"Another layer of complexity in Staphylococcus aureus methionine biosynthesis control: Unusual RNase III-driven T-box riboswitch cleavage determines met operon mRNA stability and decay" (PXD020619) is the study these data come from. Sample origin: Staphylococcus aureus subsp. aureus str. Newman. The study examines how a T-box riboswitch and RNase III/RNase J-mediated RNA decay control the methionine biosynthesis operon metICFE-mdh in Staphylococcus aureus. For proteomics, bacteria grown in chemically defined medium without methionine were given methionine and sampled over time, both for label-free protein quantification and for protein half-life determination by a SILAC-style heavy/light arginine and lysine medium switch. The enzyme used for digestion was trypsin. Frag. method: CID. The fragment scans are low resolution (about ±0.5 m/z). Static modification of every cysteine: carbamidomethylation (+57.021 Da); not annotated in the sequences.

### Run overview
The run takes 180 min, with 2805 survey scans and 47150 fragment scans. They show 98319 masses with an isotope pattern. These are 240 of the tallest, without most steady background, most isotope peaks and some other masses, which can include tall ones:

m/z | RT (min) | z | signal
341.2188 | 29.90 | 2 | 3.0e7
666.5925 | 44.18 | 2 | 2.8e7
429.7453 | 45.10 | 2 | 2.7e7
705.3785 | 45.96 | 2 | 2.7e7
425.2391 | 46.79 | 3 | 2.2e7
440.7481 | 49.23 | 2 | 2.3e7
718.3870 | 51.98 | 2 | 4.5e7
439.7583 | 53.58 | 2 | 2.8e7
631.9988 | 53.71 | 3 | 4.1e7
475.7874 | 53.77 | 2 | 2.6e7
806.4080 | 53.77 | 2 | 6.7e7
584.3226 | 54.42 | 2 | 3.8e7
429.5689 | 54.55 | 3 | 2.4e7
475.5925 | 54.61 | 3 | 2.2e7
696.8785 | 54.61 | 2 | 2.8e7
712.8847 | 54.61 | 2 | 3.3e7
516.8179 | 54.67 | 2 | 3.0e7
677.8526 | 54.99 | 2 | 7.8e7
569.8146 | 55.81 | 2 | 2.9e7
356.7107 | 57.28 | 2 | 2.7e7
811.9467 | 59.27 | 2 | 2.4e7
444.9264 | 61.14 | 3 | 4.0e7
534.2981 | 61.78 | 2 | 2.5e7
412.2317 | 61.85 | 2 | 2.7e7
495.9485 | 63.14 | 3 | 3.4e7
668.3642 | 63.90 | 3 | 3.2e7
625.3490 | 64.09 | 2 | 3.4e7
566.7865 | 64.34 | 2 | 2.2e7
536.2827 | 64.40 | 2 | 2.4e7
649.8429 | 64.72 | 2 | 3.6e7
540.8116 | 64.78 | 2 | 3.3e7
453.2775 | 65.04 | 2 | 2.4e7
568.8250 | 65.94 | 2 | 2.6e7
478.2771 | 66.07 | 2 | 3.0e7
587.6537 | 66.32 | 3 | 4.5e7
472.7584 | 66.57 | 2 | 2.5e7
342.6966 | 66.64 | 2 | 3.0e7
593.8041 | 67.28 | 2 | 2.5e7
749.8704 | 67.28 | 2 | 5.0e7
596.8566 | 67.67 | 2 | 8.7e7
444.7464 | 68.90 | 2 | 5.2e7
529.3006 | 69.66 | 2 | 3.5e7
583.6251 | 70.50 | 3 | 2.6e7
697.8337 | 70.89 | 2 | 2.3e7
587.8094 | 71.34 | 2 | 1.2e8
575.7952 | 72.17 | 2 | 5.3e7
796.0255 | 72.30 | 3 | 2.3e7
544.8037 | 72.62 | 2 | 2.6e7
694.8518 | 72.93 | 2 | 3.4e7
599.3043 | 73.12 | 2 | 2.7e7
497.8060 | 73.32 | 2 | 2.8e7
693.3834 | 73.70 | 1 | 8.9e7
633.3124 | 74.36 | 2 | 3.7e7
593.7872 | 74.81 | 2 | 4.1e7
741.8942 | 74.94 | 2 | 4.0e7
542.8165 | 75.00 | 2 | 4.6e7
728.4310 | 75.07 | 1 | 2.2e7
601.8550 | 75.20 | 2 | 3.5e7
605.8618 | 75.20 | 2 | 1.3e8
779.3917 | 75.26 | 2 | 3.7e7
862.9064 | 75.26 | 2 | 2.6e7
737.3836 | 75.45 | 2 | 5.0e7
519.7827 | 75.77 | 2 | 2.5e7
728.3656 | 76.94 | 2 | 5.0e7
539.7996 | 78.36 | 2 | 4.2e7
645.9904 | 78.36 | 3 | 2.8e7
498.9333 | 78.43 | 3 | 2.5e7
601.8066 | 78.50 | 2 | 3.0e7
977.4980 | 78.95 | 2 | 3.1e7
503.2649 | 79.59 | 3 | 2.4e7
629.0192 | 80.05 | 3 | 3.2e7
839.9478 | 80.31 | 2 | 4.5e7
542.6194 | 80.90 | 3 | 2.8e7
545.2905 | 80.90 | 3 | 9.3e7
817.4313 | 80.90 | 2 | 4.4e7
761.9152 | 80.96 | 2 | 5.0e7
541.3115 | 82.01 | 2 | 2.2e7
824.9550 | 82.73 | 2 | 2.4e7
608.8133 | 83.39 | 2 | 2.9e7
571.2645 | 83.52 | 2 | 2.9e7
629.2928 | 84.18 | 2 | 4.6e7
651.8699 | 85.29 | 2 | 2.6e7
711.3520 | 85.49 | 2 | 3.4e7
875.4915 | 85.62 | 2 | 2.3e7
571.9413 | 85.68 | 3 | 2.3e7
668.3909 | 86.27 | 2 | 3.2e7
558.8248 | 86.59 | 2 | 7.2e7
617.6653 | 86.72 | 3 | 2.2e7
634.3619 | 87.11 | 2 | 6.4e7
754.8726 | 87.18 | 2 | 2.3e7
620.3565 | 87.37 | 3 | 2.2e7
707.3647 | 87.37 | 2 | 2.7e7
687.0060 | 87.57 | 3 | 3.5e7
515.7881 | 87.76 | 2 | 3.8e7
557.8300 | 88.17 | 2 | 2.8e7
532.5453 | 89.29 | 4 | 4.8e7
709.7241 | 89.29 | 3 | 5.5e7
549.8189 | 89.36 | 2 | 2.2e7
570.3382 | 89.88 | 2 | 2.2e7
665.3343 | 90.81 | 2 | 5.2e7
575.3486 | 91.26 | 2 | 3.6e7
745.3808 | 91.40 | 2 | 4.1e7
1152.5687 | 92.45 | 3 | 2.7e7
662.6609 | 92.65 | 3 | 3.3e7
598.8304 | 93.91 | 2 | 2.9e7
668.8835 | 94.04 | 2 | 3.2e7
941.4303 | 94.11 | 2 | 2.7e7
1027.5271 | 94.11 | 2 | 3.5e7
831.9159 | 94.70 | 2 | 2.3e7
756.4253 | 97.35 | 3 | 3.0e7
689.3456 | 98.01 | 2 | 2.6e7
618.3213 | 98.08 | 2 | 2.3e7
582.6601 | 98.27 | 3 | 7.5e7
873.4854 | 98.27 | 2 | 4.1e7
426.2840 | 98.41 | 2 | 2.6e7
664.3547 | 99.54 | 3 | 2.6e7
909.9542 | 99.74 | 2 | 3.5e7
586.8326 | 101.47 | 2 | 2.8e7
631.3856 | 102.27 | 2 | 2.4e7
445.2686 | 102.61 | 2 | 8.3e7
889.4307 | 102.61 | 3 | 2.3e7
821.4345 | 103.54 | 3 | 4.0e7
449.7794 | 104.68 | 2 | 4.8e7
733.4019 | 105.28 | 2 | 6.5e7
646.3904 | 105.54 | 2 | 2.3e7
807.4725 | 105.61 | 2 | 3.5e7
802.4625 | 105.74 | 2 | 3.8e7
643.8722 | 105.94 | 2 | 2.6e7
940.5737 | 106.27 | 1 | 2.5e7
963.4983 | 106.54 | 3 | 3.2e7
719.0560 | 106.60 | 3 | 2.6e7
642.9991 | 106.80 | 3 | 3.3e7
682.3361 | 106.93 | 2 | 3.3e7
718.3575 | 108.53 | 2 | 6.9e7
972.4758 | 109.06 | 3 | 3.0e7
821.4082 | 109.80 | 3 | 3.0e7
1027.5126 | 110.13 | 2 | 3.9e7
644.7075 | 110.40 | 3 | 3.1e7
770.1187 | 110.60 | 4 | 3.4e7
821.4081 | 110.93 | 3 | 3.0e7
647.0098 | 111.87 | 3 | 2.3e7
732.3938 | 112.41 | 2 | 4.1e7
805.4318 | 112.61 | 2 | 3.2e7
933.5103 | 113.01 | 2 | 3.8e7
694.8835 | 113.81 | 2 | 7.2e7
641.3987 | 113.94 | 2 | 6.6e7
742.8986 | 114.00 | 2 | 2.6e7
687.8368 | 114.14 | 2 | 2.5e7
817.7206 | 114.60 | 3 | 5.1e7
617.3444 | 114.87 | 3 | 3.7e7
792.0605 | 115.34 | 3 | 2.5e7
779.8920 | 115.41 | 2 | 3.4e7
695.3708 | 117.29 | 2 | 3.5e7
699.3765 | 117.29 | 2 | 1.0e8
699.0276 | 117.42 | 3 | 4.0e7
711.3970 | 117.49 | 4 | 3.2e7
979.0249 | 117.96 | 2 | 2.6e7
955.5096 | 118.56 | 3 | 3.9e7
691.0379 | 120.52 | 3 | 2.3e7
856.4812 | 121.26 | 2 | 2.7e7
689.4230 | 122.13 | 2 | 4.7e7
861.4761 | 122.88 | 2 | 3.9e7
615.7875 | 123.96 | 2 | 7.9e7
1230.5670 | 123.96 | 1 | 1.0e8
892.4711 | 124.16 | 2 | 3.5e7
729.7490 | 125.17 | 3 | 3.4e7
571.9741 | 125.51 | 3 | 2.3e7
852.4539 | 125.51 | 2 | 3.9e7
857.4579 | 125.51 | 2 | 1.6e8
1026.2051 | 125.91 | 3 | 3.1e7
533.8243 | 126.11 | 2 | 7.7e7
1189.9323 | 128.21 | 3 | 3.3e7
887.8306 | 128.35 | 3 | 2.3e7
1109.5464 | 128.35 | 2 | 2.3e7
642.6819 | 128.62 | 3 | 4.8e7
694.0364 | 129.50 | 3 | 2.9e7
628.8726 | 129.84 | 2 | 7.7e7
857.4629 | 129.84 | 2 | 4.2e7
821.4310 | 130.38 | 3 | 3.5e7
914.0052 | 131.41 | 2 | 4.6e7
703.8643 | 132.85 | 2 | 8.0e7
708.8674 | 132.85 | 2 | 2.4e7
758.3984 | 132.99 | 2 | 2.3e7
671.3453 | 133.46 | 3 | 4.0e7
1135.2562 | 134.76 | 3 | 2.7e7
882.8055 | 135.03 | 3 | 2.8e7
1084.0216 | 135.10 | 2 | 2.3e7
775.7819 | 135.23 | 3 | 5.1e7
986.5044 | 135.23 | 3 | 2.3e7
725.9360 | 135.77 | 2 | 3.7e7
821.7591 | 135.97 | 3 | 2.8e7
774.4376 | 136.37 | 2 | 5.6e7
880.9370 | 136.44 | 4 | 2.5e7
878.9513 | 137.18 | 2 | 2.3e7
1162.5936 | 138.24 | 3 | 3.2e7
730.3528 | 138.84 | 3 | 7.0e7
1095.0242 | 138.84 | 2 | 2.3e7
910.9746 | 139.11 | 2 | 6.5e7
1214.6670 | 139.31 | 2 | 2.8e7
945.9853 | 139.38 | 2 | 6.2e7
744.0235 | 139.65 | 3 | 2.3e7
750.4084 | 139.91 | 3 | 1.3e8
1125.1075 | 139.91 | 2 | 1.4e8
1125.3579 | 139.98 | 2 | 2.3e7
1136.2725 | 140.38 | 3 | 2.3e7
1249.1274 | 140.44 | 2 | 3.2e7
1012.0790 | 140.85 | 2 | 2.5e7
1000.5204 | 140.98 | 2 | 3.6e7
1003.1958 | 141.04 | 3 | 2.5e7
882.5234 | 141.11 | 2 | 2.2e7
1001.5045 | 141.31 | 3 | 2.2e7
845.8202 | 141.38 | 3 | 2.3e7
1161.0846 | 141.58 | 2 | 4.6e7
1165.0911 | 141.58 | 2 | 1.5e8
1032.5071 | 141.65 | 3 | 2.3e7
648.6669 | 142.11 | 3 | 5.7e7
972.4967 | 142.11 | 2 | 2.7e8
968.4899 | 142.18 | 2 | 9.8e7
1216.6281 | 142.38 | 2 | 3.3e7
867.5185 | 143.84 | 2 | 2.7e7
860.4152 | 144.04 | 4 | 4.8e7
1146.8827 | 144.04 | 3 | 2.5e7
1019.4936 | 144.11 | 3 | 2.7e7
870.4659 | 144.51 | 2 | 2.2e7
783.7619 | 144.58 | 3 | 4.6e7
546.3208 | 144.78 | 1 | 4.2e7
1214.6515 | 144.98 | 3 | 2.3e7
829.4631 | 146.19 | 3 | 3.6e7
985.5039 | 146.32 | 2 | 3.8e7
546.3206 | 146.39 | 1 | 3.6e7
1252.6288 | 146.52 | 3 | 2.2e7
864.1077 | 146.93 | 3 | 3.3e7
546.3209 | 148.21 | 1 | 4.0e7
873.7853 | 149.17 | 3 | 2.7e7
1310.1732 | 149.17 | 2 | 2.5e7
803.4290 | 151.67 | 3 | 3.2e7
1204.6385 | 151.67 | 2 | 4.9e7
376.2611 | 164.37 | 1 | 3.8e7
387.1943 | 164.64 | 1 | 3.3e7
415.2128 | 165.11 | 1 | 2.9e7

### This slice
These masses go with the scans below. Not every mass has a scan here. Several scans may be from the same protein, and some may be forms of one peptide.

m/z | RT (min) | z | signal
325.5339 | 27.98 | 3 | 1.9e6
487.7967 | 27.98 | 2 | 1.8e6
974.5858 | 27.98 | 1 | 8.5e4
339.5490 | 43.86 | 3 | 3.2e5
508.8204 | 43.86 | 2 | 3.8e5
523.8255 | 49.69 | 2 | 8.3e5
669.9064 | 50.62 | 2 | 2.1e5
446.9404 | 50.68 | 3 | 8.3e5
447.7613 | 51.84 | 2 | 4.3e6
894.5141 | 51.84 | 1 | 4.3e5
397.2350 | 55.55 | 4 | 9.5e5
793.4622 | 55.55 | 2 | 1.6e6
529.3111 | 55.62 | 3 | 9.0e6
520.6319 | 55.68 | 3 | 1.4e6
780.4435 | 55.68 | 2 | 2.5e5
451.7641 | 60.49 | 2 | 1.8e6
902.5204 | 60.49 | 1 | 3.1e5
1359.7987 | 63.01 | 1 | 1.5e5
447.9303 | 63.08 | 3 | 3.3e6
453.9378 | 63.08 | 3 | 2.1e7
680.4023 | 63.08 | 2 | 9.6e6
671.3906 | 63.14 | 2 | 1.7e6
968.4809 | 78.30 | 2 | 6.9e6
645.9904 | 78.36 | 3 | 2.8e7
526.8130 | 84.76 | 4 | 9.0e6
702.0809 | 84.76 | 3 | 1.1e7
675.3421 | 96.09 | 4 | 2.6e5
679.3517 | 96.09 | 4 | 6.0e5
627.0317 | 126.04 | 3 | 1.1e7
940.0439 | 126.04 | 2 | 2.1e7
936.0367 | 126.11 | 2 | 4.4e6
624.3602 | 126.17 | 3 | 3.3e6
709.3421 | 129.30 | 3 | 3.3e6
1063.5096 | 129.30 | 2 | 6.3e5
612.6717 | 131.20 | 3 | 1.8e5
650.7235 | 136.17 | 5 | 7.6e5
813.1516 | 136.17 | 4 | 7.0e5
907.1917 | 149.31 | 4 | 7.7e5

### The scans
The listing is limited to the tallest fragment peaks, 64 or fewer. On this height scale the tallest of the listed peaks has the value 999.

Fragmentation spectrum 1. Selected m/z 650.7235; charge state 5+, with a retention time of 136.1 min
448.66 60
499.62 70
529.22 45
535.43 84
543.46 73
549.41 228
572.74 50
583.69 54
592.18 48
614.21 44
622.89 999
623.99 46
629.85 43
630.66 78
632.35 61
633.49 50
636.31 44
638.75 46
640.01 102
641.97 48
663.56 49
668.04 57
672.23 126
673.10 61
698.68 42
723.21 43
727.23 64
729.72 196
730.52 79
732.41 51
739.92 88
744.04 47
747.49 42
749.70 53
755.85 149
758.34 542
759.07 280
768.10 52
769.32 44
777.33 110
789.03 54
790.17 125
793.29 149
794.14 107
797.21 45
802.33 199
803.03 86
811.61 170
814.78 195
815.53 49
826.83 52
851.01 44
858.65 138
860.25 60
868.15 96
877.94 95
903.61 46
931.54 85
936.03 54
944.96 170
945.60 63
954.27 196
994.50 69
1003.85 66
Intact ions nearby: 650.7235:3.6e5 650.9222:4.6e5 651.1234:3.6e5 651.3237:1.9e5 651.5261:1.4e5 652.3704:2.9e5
Fragment annotation:
622.89: y_11²⁺
758.34: y_14²⁺ or y_20³⁺
777.33: y_21³⁺
811.61: b_14²⁺
814.78: y_15²⁺ or y_22³⁺
858.65: y_16²⁺
868.15: b_15²⁺
944.96: b_17-H2O²⁺
954.27: b_17²⁺
Peptide matches:
1. ESK(+8)NDPELGK(+8)YWASLGDVFVNDAFGTAHR(+10) [fairly high, 90%]

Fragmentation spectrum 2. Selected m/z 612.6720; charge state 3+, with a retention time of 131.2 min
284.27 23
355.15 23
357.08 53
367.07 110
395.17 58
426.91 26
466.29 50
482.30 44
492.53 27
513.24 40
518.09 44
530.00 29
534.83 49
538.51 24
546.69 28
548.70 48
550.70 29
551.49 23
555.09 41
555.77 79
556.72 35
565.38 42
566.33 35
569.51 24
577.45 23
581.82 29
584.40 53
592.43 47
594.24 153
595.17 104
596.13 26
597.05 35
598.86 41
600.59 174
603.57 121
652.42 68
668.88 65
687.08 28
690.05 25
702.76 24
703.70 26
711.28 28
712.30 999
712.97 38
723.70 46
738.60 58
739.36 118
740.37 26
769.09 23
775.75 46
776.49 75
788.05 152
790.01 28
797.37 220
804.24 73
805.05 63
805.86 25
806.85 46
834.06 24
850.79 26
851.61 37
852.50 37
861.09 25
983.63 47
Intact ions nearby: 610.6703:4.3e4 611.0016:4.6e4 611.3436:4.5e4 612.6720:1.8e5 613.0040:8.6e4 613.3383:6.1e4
Fragment annotation:
603.57: y_10-H2O²⁺
712.30: y_12²⁺
Peptide matches:
1. EIGISLLEEDK(+8)IDFAK(+8) [fairly high, 90%]

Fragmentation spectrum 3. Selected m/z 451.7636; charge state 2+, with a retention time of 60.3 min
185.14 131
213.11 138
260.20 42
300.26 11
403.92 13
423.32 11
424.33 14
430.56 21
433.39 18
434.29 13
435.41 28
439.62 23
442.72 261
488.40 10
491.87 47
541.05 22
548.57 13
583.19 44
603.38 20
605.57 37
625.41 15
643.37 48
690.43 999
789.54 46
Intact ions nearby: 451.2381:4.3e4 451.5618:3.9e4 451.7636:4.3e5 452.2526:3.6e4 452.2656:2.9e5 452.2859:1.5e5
Fragment annotation:
185.14: a_2
213.11: b_2
260.20: y_2
300.26: b_3
442.72: precursor-H2O²⁺
603.38: y_5
625.41: b_6-H2O
643.37: b_6
690.43: y_6
789.54: y_7
Peptide matches:
1. IVSDLDLK [high, 99%]

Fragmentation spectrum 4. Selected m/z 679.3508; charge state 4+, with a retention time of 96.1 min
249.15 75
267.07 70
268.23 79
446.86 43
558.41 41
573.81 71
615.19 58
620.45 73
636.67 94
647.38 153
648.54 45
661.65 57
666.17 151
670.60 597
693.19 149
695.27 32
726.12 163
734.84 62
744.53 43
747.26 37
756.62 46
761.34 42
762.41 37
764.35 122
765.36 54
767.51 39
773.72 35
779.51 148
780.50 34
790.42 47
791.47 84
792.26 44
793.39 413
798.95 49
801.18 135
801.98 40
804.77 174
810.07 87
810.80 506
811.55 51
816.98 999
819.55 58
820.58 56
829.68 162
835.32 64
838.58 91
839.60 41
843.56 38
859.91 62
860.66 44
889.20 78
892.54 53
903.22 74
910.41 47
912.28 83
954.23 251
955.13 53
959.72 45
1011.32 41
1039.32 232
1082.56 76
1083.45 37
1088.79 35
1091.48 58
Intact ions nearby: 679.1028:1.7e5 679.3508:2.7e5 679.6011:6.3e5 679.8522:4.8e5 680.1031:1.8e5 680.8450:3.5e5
Fragment annotation:
249.15: b_2-H2O
267.07: b_2
268.23: y_2
636.67: y_17³⁺
670.60: y_12²⁺
693.19: y_19³⁺
695.27: b_7
726.12: y_13-H2O²⁺ or y_20³⁺
764.35: y_21³⁺
779.51: y_6
780.50: y_6+i
790.42: b_8-H2O
791.47: y_14²⁺ or b_8-NH3
793.39: y_22³⁺
801.18: b_16-H2O²⁺
810.07: b_16²⁺
816.98: y_23³⁺
829.68: b_17-H2O²⁺
838.58: b_17²⁺
892.54: y_7
912.28: b_18²⁺
954.23: y_17²⁺
1039.32: y_19²⁺
1088.79: y_20²⁺
1091.48: b_21²⁺
Peptide matches:
1. EHASNVGISTHLETAAGFLMDK(+8)EIK(+8) [high, 99%]

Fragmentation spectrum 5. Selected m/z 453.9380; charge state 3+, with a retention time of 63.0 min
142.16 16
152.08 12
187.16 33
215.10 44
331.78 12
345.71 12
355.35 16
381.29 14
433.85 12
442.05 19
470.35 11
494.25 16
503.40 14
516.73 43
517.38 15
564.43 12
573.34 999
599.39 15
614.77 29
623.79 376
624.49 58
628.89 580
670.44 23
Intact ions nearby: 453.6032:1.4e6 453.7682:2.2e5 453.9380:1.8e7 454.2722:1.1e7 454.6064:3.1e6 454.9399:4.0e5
Fragment annotation:
187.16: a_2
215.10: b_2
516.73: y_9²⁺
573.34: y_10²⁺
623.79: y_11²⁺
670.44: y_6
Peptide matches:
1. LTLR(+10)PVAEDLSK(+8) [high, 99%]

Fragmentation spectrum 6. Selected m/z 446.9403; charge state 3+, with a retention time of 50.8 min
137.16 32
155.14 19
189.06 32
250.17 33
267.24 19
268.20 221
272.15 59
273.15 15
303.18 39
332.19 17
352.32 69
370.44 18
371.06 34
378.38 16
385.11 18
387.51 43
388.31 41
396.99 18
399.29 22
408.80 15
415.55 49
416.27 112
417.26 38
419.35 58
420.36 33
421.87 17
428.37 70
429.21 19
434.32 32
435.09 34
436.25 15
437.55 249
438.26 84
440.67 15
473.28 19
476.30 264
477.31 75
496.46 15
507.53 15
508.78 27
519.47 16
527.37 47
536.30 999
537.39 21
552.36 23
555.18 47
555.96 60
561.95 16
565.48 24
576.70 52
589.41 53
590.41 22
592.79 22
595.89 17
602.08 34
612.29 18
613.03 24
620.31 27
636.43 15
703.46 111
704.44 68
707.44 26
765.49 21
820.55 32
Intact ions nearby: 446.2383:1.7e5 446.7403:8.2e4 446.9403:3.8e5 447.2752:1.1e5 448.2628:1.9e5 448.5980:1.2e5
Fragment annotation:
137.16: y_1-H2O
250.17: y_2-H2O
268.20: y_2
508.78: y_9²⁺
536.30: b_10²⁺
565.48: b_5
703.46: y_6
707.44: b_7
820.55: b_8
Peptide matches:
1. GEK(+8)LEAAIK(+8)DLK(+8) [high, 99%]

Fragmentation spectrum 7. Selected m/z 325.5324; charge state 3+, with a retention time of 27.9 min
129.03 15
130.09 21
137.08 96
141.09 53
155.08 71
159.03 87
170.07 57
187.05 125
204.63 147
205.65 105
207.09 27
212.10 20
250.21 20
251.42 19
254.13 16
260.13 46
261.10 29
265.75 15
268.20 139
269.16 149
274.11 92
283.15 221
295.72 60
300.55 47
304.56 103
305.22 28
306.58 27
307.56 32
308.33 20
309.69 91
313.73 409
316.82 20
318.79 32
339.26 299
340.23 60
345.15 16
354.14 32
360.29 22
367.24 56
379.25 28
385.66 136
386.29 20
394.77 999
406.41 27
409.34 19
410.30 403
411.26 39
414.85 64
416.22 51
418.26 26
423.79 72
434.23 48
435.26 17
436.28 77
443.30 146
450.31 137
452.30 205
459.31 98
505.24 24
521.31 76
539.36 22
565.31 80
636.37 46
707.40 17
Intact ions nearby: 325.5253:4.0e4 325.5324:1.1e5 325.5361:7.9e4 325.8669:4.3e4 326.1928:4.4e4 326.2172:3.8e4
Compared with scan 6, this peptide measures about 364.22 Da lighter. The peaks in common include that scan's b_5, b_7 and y_2. Shifted by that mass: that scan's y_6 to 339.26 (y_3 here).
Fragment annotation:
137.08: y_1-H2O
155.08: y_1
159.03: a_2
187.05: b_2
250.21: y_2-H2O
268.20: y_2
274.11: b_5-H2O²⁺
283.15: b_5²⁺
305.22: b_3-H2O
309.69: b_6-H2O²⁺
339.26: y_3
394.77: y_7²⁺
410.30: y_4
411.26: y_4+i
418.26: b_4-H2O
436.28: b_4
450.31: y_8-H2O²⁺
459.31: y_8²⁺
539.36: y_5
565.31: b_5
636.37: b_6
707.40: b_7
Peptide matches:
1. GEK(+8)LEAAIK(+8) [high, 99%]

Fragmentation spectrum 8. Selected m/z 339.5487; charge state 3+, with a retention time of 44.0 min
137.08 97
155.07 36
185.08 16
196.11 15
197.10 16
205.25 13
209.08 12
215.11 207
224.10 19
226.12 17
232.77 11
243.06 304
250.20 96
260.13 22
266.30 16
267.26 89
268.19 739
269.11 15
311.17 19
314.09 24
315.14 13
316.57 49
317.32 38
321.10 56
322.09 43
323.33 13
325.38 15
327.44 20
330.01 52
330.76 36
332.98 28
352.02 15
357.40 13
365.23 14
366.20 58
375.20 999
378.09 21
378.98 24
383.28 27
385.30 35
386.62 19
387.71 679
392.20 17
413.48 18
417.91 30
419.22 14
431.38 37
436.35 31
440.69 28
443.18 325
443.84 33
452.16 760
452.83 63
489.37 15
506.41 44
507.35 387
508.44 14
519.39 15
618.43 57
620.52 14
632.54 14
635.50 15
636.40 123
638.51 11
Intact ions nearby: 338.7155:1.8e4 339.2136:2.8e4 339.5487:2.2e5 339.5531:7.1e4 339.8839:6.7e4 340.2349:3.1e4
Relative to scan 6, the neutral mass is about 322.17 Da lighter. The peaks in common include scan 6's y_2. Moved by the same mass, divided by the ion's charge: scan 6's b_5 to 243.06 (b_2 here), b_7 to 385.30 (b_4 here), b_10²⁺ to 375.20 (b_7²⁺ here).
Fragment annotation:
137.08: y_1-H2O
155.07: y_1
215.11: a_2
243.06: b_2
260.13: y_4²⁺
268.19: y_2
314.09: b_3
375.20: b_7²⁺
383.28: y_3
385.30: b_4
387.71: y_7²⁺
452.16: y_8²⁺
Peptide matches:
1. LEAAIK(+8)DLK(+8) [high, 99%]

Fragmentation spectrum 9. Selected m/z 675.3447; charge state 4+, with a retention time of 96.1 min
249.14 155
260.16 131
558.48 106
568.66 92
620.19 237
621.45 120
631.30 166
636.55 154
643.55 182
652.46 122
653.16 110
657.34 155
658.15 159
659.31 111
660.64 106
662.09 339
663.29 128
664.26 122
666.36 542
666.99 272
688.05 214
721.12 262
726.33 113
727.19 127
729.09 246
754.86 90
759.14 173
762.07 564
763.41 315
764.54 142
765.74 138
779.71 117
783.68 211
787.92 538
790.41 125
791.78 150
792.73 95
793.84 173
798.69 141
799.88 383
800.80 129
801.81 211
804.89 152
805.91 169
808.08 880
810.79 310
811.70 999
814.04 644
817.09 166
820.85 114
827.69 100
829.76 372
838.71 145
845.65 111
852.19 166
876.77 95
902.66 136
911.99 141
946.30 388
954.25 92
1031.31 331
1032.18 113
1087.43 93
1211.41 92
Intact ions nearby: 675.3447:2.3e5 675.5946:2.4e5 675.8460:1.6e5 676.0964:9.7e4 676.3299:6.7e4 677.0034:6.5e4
Against scan 4, the neutral mass is about 16.02 Da lighter. The peaks in common include scan 4's b_17²⁺ and b_18²⁺. Shifted by that mass, divided by the ion's charge: scan 4's y_6 to 763.41, y_12²⁺ to 662.09, y_17²⁺ to 946.30, y_17³⁺ to 631.30, y_19²⁺ to 1031.31.
Fragment annotation:
249.14: b_2-H2O
260.16: y_2
620.19: b_6-H2O
631.30: y_17³⁺
662.09: y_12²⁺
727.19: y_13²⁺
763.41: y_6
764.54: y_6+i
783.68: y_14²⁺
787.92: y_22³⁺
790.41: b_8-H2O
811.70: y_23³⁺
814.04: b_23³⁺
838.71: b_17²⁺
852.19: y_15²⁺
902.66: y_16²⁺
911.99: b_18²⁺
946.30: y_17²⁺
1031.31: y_19²⁺
Peptide matches:
1. EHASNVGISTHLETAAGFLMDKEIK [high, 99%]

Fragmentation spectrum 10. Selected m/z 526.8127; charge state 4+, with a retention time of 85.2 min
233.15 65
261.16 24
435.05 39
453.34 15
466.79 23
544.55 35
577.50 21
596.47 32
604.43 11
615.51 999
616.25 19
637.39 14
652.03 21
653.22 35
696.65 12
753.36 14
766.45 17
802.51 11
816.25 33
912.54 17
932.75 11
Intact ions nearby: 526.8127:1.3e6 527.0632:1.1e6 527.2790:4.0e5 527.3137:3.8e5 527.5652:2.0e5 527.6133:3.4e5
Fragment annotation:
233.15: a_2
261.16: b_2
435.05: y_13³⁺
466.79: y_10²⁺
544.55: y_16³⁺
577.50: y_17³⁺
596.47: y_18³⁺
615.51: y_19³⁺
652.03: y_13²⁺
653.22: y_20³⁺
816.25: y_16²⁺
Peptide matches:
1. FIGGVVNDPHK(+8)PVVAILGGAK(+8) [high, 99%]

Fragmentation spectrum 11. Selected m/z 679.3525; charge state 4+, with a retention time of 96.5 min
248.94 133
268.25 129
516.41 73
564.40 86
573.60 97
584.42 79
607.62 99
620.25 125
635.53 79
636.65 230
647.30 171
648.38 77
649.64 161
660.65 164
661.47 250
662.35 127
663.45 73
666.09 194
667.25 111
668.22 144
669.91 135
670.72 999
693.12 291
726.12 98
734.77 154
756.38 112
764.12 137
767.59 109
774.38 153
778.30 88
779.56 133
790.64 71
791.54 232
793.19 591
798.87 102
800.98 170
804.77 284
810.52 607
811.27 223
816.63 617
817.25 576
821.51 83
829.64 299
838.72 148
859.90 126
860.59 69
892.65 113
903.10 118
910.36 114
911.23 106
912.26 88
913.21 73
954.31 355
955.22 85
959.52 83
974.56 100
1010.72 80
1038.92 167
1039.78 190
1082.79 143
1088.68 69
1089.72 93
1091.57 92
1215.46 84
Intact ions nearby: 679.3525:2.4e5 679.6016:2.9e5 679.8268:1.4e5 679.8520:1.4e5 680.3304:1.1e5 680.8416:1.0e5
Same precursor as scan 4 and at about the same time. Shared peaks include scan 4's y_7, y_12²⁺, y_17²⁺, y_17³⁺, y_19²⁺, y_20²⁺, y_22³⁺ and y_23³⁺.
Fragment annotation:
268.25: y_2
516.41: y_4-NH3
584.42: y_10²⁺
607.62: y_16³⁺
620.25: b_6-H2O or y_11²⁺
636.65: y_17³⁺
670.72: y_12²⁺
726.12: y_13-H2O²⁺ or y_20³⁺
734.77: y_13²⁺
774.38: b_15²⁺
779.56: y_6
791.54: y_14²⁺
793.19: y_22³⁺
800.98: b_16-H2O²⁺
816.63: b_23³⁺
817.25: y_23³⁺
829.64: b_17-H2O²⁺
838.72: b_17²⁺
859.90: y_15²⁺
892.65: y_7
903.10: b_18-H2O²⁺
910.36: y_16²⁺
954.31: y_17²⁺
959.52: b_19-H2O²⁺
1010.72: y_18²⁺
1038.92: y_19²⁺
1088.68: y_20²⁺
1091.57: b_21²⁺
Peptide matches:
1. EHASNVGISTHLETAAGFLMDK(+8)EIK(+8) [high, 99%]

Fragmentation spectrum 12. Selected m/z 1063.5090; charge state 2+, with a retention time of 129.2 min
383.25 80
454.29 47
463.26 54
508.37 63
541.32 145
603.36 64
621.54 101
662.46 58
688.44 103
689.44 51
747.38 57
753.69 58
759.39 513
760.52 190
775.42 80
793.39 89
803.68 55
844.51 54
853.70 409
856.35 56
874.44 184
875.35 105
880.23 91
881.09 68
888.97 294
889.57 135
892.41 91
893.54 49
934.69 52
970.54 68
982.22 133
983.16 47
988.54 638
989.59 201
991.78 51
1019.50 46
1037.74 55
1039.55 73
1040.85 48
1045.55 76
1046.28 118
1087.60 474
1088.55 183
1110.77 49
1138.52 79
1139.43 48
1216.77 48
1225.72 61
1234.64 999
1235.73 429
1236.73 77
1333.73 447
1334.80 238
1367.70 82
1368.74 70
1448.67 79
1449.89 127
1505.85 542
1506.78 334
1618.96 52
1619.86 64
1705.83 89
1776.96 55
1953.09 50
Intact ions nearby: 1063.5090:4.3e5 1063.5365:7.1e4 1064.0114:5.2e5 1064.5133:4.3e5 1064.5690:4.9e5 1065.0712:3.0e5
Fragment annotation:
383.25: y_3
508.37: b_4
541.32: y_5
603.36: b_5-H2O
621.54: b_5
688.44: y_6
689.44: y_6+i
753.69: y_14²⁺
759.39: y_7
760.52: y_7+i
775.42: b_7-H2O
793.39: b_7
844.51: y_16-H2O²⁺
853.70: y_16²⁺
874.44: y_8 or b_8-H2O
880.23: y_17-H2O²⁺
888.97: y_17²⁺
892.41: b_8
893.54: b_8+i
970.54: y_9-H2O
982.22: y_18²⁺
988.54: y_9
989.59: y_9+i
1039.55: b_9
1087.60: y_10
1088.55: y_10+i
1138.52: b_10
1139.43: b_10+i
1216.77: y_11-H2O
1234.64: y_11
1235.73: y_11+i
1333.73: y_12
1334.80: y_12+i
1367.70: b_12
1368.74: b_12+i
1448.67: y_13
1505.85: y_14
1506.78: y_14+i
1618.96: y_15
1619.86: y_15+i
1705.83: y_16
1776.96: y_17
Peptide matches:
1. YWASLGDVFVNDAFGTAHR [high, 99%]

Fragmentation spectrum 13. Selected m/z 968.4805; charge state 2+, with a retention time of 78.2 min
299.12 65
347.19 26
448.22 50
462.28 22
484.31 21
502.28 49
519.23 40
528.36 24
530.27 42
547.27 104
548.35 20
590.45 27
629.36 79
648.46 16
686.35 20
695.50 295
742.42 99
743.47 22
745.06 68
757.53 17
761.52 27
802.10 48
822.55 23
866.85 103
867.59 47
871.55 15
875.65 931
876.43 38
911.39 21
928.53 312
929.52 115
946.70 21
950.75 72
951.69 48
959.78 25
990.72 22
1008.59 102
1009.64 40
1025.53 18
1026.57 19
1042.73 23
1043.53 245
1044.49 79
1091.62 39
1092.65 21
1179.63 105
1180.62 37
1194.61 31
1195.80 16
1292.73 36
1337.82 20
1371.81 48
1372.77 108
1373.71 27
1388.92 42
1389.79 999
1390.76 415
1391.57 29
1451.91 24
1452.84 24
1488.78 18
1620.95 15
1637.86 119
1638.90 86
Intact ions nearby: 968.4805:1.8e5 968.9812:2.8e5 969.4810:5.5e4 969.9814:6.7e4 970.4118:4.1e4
Fragment annotation:
299.12: y_2
448.22: b_4
519.23: a_5
528.36: y_4
530.27: b_5-NH3
547.27: b_5
548.35: b_5+i
590.45: y_10²⁺
629.36: y_5
695.50: y_12²⁺
742.42: y_6
743.47: y_6+i
745.06: y_13²⁺
757.53: b_7
802.10: y_14²⁺
871.55: y_7
875.65: y_15²⁺
911.39: y_8-NH3
928.53: y_8
929.52: y_8+i
1008.59: b_9
1009.64: b_9+i
1025.53: y_9-H2O
1043.53: y_9
1044.49: y_9+i
1179.63: y_10
1180.62: y_10+i
1194.61: b_11
1195.80: b_11+i
1292.73: y_11
1371.81: y_12-H2O
1372.77: y_12-NH3
1373.71: y_12-NH3+i
1389.79: y_12
1390.76: y_12+i
1637.86: b_15
1638.90: b_15+i
Peptide matches:
1. ADFNVPLK(+8)DGEITNDNR(+10) [high, 99%]

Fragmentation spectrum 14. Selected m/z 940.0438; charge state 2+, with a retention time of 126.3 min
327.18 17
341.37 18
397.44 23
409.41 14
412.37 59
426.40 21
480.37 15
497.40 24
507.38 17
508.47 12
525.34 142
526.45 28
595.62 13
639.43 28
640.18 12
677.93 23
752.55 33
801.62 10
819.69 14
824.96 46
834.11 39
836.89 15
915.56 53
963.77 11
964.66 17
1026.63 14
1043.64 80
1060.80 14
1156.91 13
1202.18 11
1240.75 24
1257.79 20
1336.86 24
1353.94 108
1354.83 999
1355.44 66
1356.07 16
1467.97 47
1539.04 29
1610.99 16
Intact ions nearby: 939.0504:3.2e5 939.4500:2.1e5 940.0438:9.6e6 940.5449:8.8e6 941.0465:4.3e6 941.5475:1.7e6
Fragment annotation:
397.44: y_4
412.37: b_4
497.40: a_5
507.38: b_5-H2O
525.34: b_5
639.43: y_6
677.93: y_12²⁺
752.55: y_7
824.96: y_15-H2O²⁺
834.11: y_15²⁺
915.56: y_8
964.66: b_9
1043.64: y_9
1353.94: b_12
1354.83: y_12
1467.97: y_13
1539.04: y_14
1610.99: b_14
Peptide matches:
1. IVQALPTIQYIIEQGGK(+8) [high, 99%]

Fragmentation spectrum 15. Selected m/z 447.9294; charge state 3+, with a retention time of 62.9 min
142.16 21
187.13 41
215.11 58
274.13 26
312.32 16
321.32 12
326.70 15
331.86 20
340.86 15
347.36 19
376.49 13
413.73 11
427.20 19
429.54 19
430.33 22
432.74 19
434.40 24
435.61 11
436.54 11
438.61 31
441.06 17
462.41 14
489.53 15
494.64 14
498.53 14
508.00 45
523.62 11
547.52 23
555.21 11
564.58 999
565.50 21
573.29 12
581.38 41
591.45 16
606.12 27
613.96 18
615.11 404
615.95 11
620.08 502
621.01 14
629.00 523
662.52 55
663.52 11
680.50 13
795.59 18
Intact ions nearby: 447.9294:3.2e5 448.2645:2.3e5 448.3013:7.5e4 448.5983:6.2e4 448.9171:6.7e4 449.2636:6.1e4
Compared with scan 5, the neutral mass is about 18.03 Da lighter. The peaks in common include scan 5's b_2. Shifted by that mass, divided by the ion's charge: that scan's y_9²⁺ to 508.00, y_10²⁺ to 564.58, y_11²⁺ to 615.11.
Fragment annotation:
187.13: a_2
215.11: b_2
508.00: y_9²⁺
564.58: y_10²⁺
581.38: b_5
606.12: y_11-H2O²⁺
615.11: y_11²⁺
Peptide matches:
1. LTLRPVAEDLSK [high, 99%]

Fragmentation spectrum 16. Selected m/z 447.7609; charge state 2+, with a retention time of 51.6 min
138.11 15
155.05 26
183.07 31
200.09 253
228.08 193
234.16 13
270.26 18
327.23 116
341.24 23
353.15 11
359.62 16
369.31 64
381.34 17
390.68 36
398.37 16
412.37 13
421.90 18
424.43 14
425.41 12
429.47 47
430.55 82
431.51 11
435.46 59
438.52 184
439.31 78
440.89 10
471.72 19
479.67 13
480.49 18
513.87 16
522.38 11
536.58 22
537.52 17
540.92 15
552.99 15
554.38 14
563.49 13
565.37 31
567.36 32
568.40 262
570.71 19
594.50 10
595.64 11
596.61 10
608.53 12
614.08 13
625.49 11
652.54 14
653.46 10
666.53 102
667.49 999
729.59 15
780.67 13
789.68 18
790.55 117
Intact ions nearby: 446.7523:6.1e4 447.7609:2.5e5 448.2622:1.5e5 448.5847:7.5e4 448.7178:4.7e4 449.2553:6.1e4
Fragment annotation:
155.05: y_1
200.09: a_2
228.08: b_2
327.23: b_3
341.24: y_3
390.68: y_7²⁺
438.52: precursor-H2O²⁺
568.40: y_5
667.49: y_6
Peptide matches:
1. NLVNIADK(+8) [high, 99%]

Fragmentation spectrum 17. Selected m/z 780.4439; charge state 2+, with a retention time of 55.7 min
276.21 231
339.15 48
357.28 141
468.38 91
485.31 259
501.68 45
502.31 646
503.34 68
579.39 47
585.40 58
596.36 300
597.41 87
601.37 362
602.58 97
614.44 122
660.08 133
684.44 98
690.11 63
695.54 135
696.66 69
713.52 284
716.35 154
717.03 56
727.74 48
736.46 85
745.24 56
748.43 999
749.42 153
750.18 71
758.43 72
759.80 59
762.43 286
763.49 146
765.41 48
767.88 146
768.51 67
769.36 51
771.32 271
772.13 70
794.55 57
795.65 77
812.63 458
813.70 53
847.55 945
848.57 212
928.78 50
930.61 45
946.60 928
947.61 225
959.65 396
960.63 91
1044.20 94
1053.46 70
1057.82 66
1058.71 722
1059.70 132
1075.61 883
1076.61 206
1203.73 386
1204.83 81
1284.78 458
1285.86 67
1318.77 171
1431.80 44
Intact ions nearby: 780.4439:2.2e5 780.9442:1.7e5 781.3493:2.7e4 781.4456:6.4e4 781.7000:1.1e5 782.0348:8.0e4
Fragment annotation:
276.21: y_2
339.15: b_3-H2O
357.28: b_3
468.38: b_4-NH3
485.31: b_4 or y_4-NH3
502.31: y_4
503.34: y_4+i
596.36: b_5-H2O
601.37: y_5
614.44: b_5
660.08: y_11²⁺
695.54: b_6-H2O
696.66: b_6-H2O+i
713.52: b_6
716.35: y_12²⁺
748.43: y_6
749.42: y_6+i
771.32: precursor-H2O²⁺
794.55: b_7-H2O
795.65: b_7-NH3
812.63: b_7
813.70: b_7+i
847.55: y_7
848.57: y_7+i
946.60: y_8
947.61: y_8+i
959.65: b_8
960.63: b_8+i
1058.71: b_9
1059.70: b_9+i
1075.61: y_9
1076.61: y_9+i
1203.73: y_10
1204.83: y_10+i
1284.78: b_11
1285.86: b_11+i
1318.77: y_11
1431.80: y_12
Peptide matches:
1. KLDKEVVFVPETR [high, 99%]

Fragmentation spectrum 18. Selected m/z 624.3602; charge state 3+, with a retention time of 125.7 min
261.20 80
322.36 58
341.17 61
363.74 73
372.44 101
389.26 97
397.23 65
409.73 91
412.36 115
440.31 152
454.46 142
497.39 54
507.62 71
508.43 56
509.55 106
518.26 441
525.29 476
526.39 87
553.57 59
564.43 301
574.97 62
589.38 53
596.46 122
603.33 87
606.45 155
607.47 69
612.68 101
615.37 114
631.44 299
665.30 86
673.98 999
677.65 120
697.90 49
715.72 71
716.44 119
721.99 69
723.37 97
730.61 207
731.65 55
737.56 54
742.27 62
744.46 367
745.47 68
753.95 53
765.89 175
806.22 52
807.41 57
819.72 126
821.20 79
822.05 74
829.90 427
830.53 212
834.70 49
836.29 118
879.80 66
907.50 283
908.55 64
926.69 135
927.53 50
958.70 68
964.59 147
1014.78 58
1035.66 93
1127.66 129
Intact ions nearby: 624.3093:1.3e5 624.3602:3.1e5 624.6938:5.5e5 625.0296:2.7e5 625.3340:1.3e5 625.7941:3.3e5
Relative to scan 14, the neutral mass is about 8.01 Da lighter. Shared peaks include that scan's b_4, b_5 and b_9. Shifted by that mass: scan 14's y_4 to 389.26, y_6 to 631.44, y_7 to 744.46, y_8 to 907.50, y_9 to 1035.66.
Fragment annotation:
261.20: y_3
341.17: b_3
389.26: y_4
409.73: b_8-H2O²⁺
412.36: b_4
454.46: y_8²⁺
497.39: a_5
518.26: y_5
525.29: b_5
526.39: b_5+i
564.43: b_10²⁺
574.97: y_10²⁺
631.44: y_6
673.98: y_12²⁺
677.65: b_12²⁺
723.37: b_7
730.61: y_13²⁺
744.46: y_7
745.47: y_7+i
765.89: y_14²⁺
806.22: b_14²⁺
829.90: y_15²⁺
834.70: b_15²⁺
879.80: y_16²⁺
907.50: y_8
908.55: y_8+i
964.59: b_9
1035.66: y_9
1127.66: b_10
Peptide matches:
1. IVQALPTIQYIIEQGGK [high, 99%]

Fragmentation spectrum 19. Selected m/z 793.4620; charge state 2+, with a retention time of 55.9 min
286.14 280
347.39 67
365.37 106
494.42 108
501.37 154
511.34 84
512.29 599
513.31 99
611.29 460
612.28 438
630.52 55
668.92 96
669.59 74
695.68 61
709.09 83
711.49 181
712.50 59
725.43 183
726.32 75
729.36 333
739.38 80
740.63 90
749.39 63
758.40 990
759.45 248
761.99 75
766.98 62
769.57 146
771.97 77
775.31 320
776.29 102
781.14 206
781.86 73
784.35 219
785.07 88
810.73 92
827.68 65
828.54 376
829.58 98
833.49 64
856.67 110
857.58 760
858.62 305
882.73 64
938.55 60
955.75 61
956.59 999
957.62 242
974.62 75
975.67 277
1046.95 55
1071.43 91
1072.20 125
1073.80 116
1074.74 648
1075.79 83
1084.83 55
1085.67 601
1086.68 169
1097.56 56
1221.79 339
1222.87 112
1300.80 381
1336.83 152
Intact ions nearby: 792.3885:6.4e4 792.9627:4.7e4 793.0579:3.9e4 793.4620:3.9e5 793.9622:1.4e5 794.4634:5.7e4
Fragment annotation:
286.14: y_2
347.39: b_3-H2O
365.37: b_3
501.37: b_4
512.29: y_4
513.31: y_4+i
611.29: y_5
630.52: b_5
668.92: y_11²⁺
711.49: b_6-H2O
725.43: y_12²⁺
729.36: b_6
758.40: y_6
759.45: y_6+i
784.35: precursor-H2O²⁺
828.54: b_7
829.58: b_7+i
857.58: y_7
858.62: y_7+i
938.55: y_8-H2O
956.59: y_8
975.67: b_8
1074.74: b_9
1075.79: b_9+i
1085.67: y_9
1086.68: y_9+i
1221.79: y_10
1222.87: y_10+i
1300.80: b_11
1336.83: y_11
Peptide matches:
1. K(+8)LDK(+8)EVVFVPETR(+10) [high, 99%]

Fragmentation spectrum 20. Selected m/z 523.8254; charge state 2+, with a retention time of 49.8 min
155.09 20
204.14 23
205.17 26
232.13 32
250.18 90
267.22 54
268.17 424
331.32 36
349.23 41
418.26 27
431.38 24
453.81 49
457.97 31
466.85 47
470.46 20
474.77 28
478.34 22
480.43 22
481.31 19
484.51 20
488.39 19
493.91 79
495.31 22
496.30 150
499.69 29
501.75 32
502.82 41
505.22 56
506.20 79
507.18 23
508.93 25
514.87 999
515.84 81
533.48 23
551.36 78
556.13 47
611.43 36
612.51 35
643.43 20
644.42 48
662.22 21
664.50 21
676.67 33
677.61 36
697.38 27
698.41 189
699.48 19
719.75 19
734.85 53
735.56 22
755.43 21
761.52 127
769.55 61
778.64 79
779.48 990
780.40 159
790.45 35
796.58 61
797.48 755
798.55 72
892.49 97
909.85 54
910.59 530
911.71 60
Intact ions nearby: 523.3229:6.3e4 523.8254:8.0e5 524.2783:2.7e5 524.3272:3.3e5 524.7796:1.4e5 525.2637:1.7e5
Fragment annotation:
155.09: y_1
232.13: b_2-H2O
250.18: b_2
268.17: y_2
331.32: b_3-H2O
349.23: b_3
418.26: b_4-H2O
478.34: y_4-H2O
496.30: y_4
514.87: precursor-H2O²⁺
551.36: b_5
611.43: y_5
664.50: b_6
698.41: y_6
699.48: y_6+i
761.52: b_7-H2O
779.48: b_7
780.40: b_7+i
797.48: y_7
798.55: y_7+i
892.49: b_8
910.59: y_8
911.71: y_8+i
Peptide matches:
1. K(+8)IVSDLDLK(+8) [high, 99%]

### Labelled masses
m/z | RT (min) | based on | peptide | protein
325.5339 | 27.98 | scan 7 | GEK(+8)LEAAIK(+8) | pgk
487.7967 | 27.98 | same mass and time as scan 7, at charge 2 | GEK(+8)LEAAIK(+8) | pgk
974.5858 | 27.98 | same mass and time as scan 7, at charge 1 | GEK(+8)LEAAIK(+8) | pgk
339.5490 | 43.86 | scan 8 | LEAAIK(+8)DLK(+8) | pgk
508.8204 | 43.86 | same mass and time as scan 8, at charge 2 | LEAAIK(+8)DLK(+8) | pgk
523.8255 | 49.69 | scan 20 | K(+8)IVSDLDLK(+8) | pgk
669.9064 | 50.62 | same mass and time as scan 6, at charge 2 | GEK(+8)LEAAIK(+8)DLK(+8) | pgk
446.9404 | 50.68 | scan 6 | GEK(+8)LEAAIK(+8)DLK(+8) | pgk
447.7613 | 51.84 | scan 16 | NLVNIADK(+8) | pgk
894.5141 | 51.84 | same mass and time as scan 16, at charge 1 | NLVNIADK(+8) | pgk
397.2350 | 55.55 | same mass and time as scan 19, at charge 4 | K(+8)LDK(+8)EVVFVPETR(+10) | pgk
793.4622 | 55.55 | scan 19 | K(+8)LDK(+8)EVVFVPETR(+10) | pgk
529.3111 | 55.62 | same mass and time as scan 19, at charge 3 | K(+8)LDK(+8)EVVFVPETR(+10) | pgk
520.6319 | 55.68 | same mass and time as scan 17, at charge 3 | KLDKEVVFVPETR | pgk
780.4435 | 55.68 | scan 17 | KLDKEVVFVPETR | pgk
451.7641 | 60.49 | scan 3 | IVSDLDLK | pgk
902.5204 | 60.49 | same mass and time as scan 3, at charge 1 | IVSDLDLK | pgk
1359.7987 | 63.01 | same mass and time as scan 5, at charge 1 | LTLR(+10)PVAEDLSK(+8) | pgk
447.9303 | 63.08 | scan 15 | LTLRPVAEDLSK | pgk
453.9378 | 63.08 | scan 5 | LTLR(+10)PVAEDLSK(+8) | pgk
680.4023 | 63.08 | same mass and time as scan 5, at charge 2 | LTLR(+10)PVAEDLSK(+8) | pgk
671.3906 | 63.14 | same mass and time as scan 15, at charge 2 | LTLRPVAEDLSK | pgk
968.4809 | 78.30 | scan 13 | ADFNVPLK(+8)DGEITNDNR(+10) | pgk
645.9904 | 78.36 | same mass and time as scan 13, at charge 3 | ADFNVPLK(+8)DGEITNDNR(+10) | pgk
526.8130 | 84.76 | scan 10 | FIGGVVNDPHK(+8)PVVAILGGAK(+8) | pgk
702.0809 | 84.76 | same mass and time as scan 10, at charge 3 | FIGGVVNDPHK(+8)PVVAILGGAK(+8) | pgk
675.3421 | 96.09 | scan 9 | EHASNVGISTHLETAAGFLMDKEIK | pgk
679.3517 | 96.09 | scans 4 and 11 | EHASNVGISTHLETAAGFLMDK(+8)EIK(+8) | pgk
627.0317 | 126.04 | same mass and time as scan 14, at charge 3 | IVQALPTIQYIIEQGGK(+8) | pgk
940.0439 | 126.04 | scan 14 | IVQALPTIQYIIEQGGK(+8) | pgk
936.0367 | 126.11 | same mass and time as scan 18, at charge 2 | IVQALPTIQYIIEQGGK | pgk
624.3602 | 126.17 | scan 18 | IVQALPTIQYIIEQGGK | pgk
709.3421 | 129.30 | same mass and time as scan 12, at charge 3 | YWASLGDVFVNDAFGTAHR | pgk
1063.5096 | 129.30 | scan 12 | YWASLGDVFVNDAFGTAHR | pgk
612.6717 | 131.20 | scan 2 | EIGISLLEEDK(+8)IDFAK(+8) | pgk
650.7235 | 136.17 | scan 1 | ESK(+8)NDPELGK(+8)YWASLGDVFVNDAFGTAHR(+10) | pgk
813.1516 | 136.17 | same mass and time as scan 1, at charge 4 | ESK(+8)NDPELGK(+8)YWASLGDVFVNDAFGTAHR(+10) | pgk
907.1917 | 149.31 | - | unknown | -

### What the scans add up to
- Scans 1, 2, 3, 4, 5, 6, 7, 8, 9, 10, 11, 12, 13, 14, 15, 16, 17, 18, 19 and 20: 15 peptides of Phosphoglycerate kinase (pgk, A6QF82). These scans cover residues 4-12, 20-53, 72-108, 128-202, 212-219 and 237-252 of its 396 residues.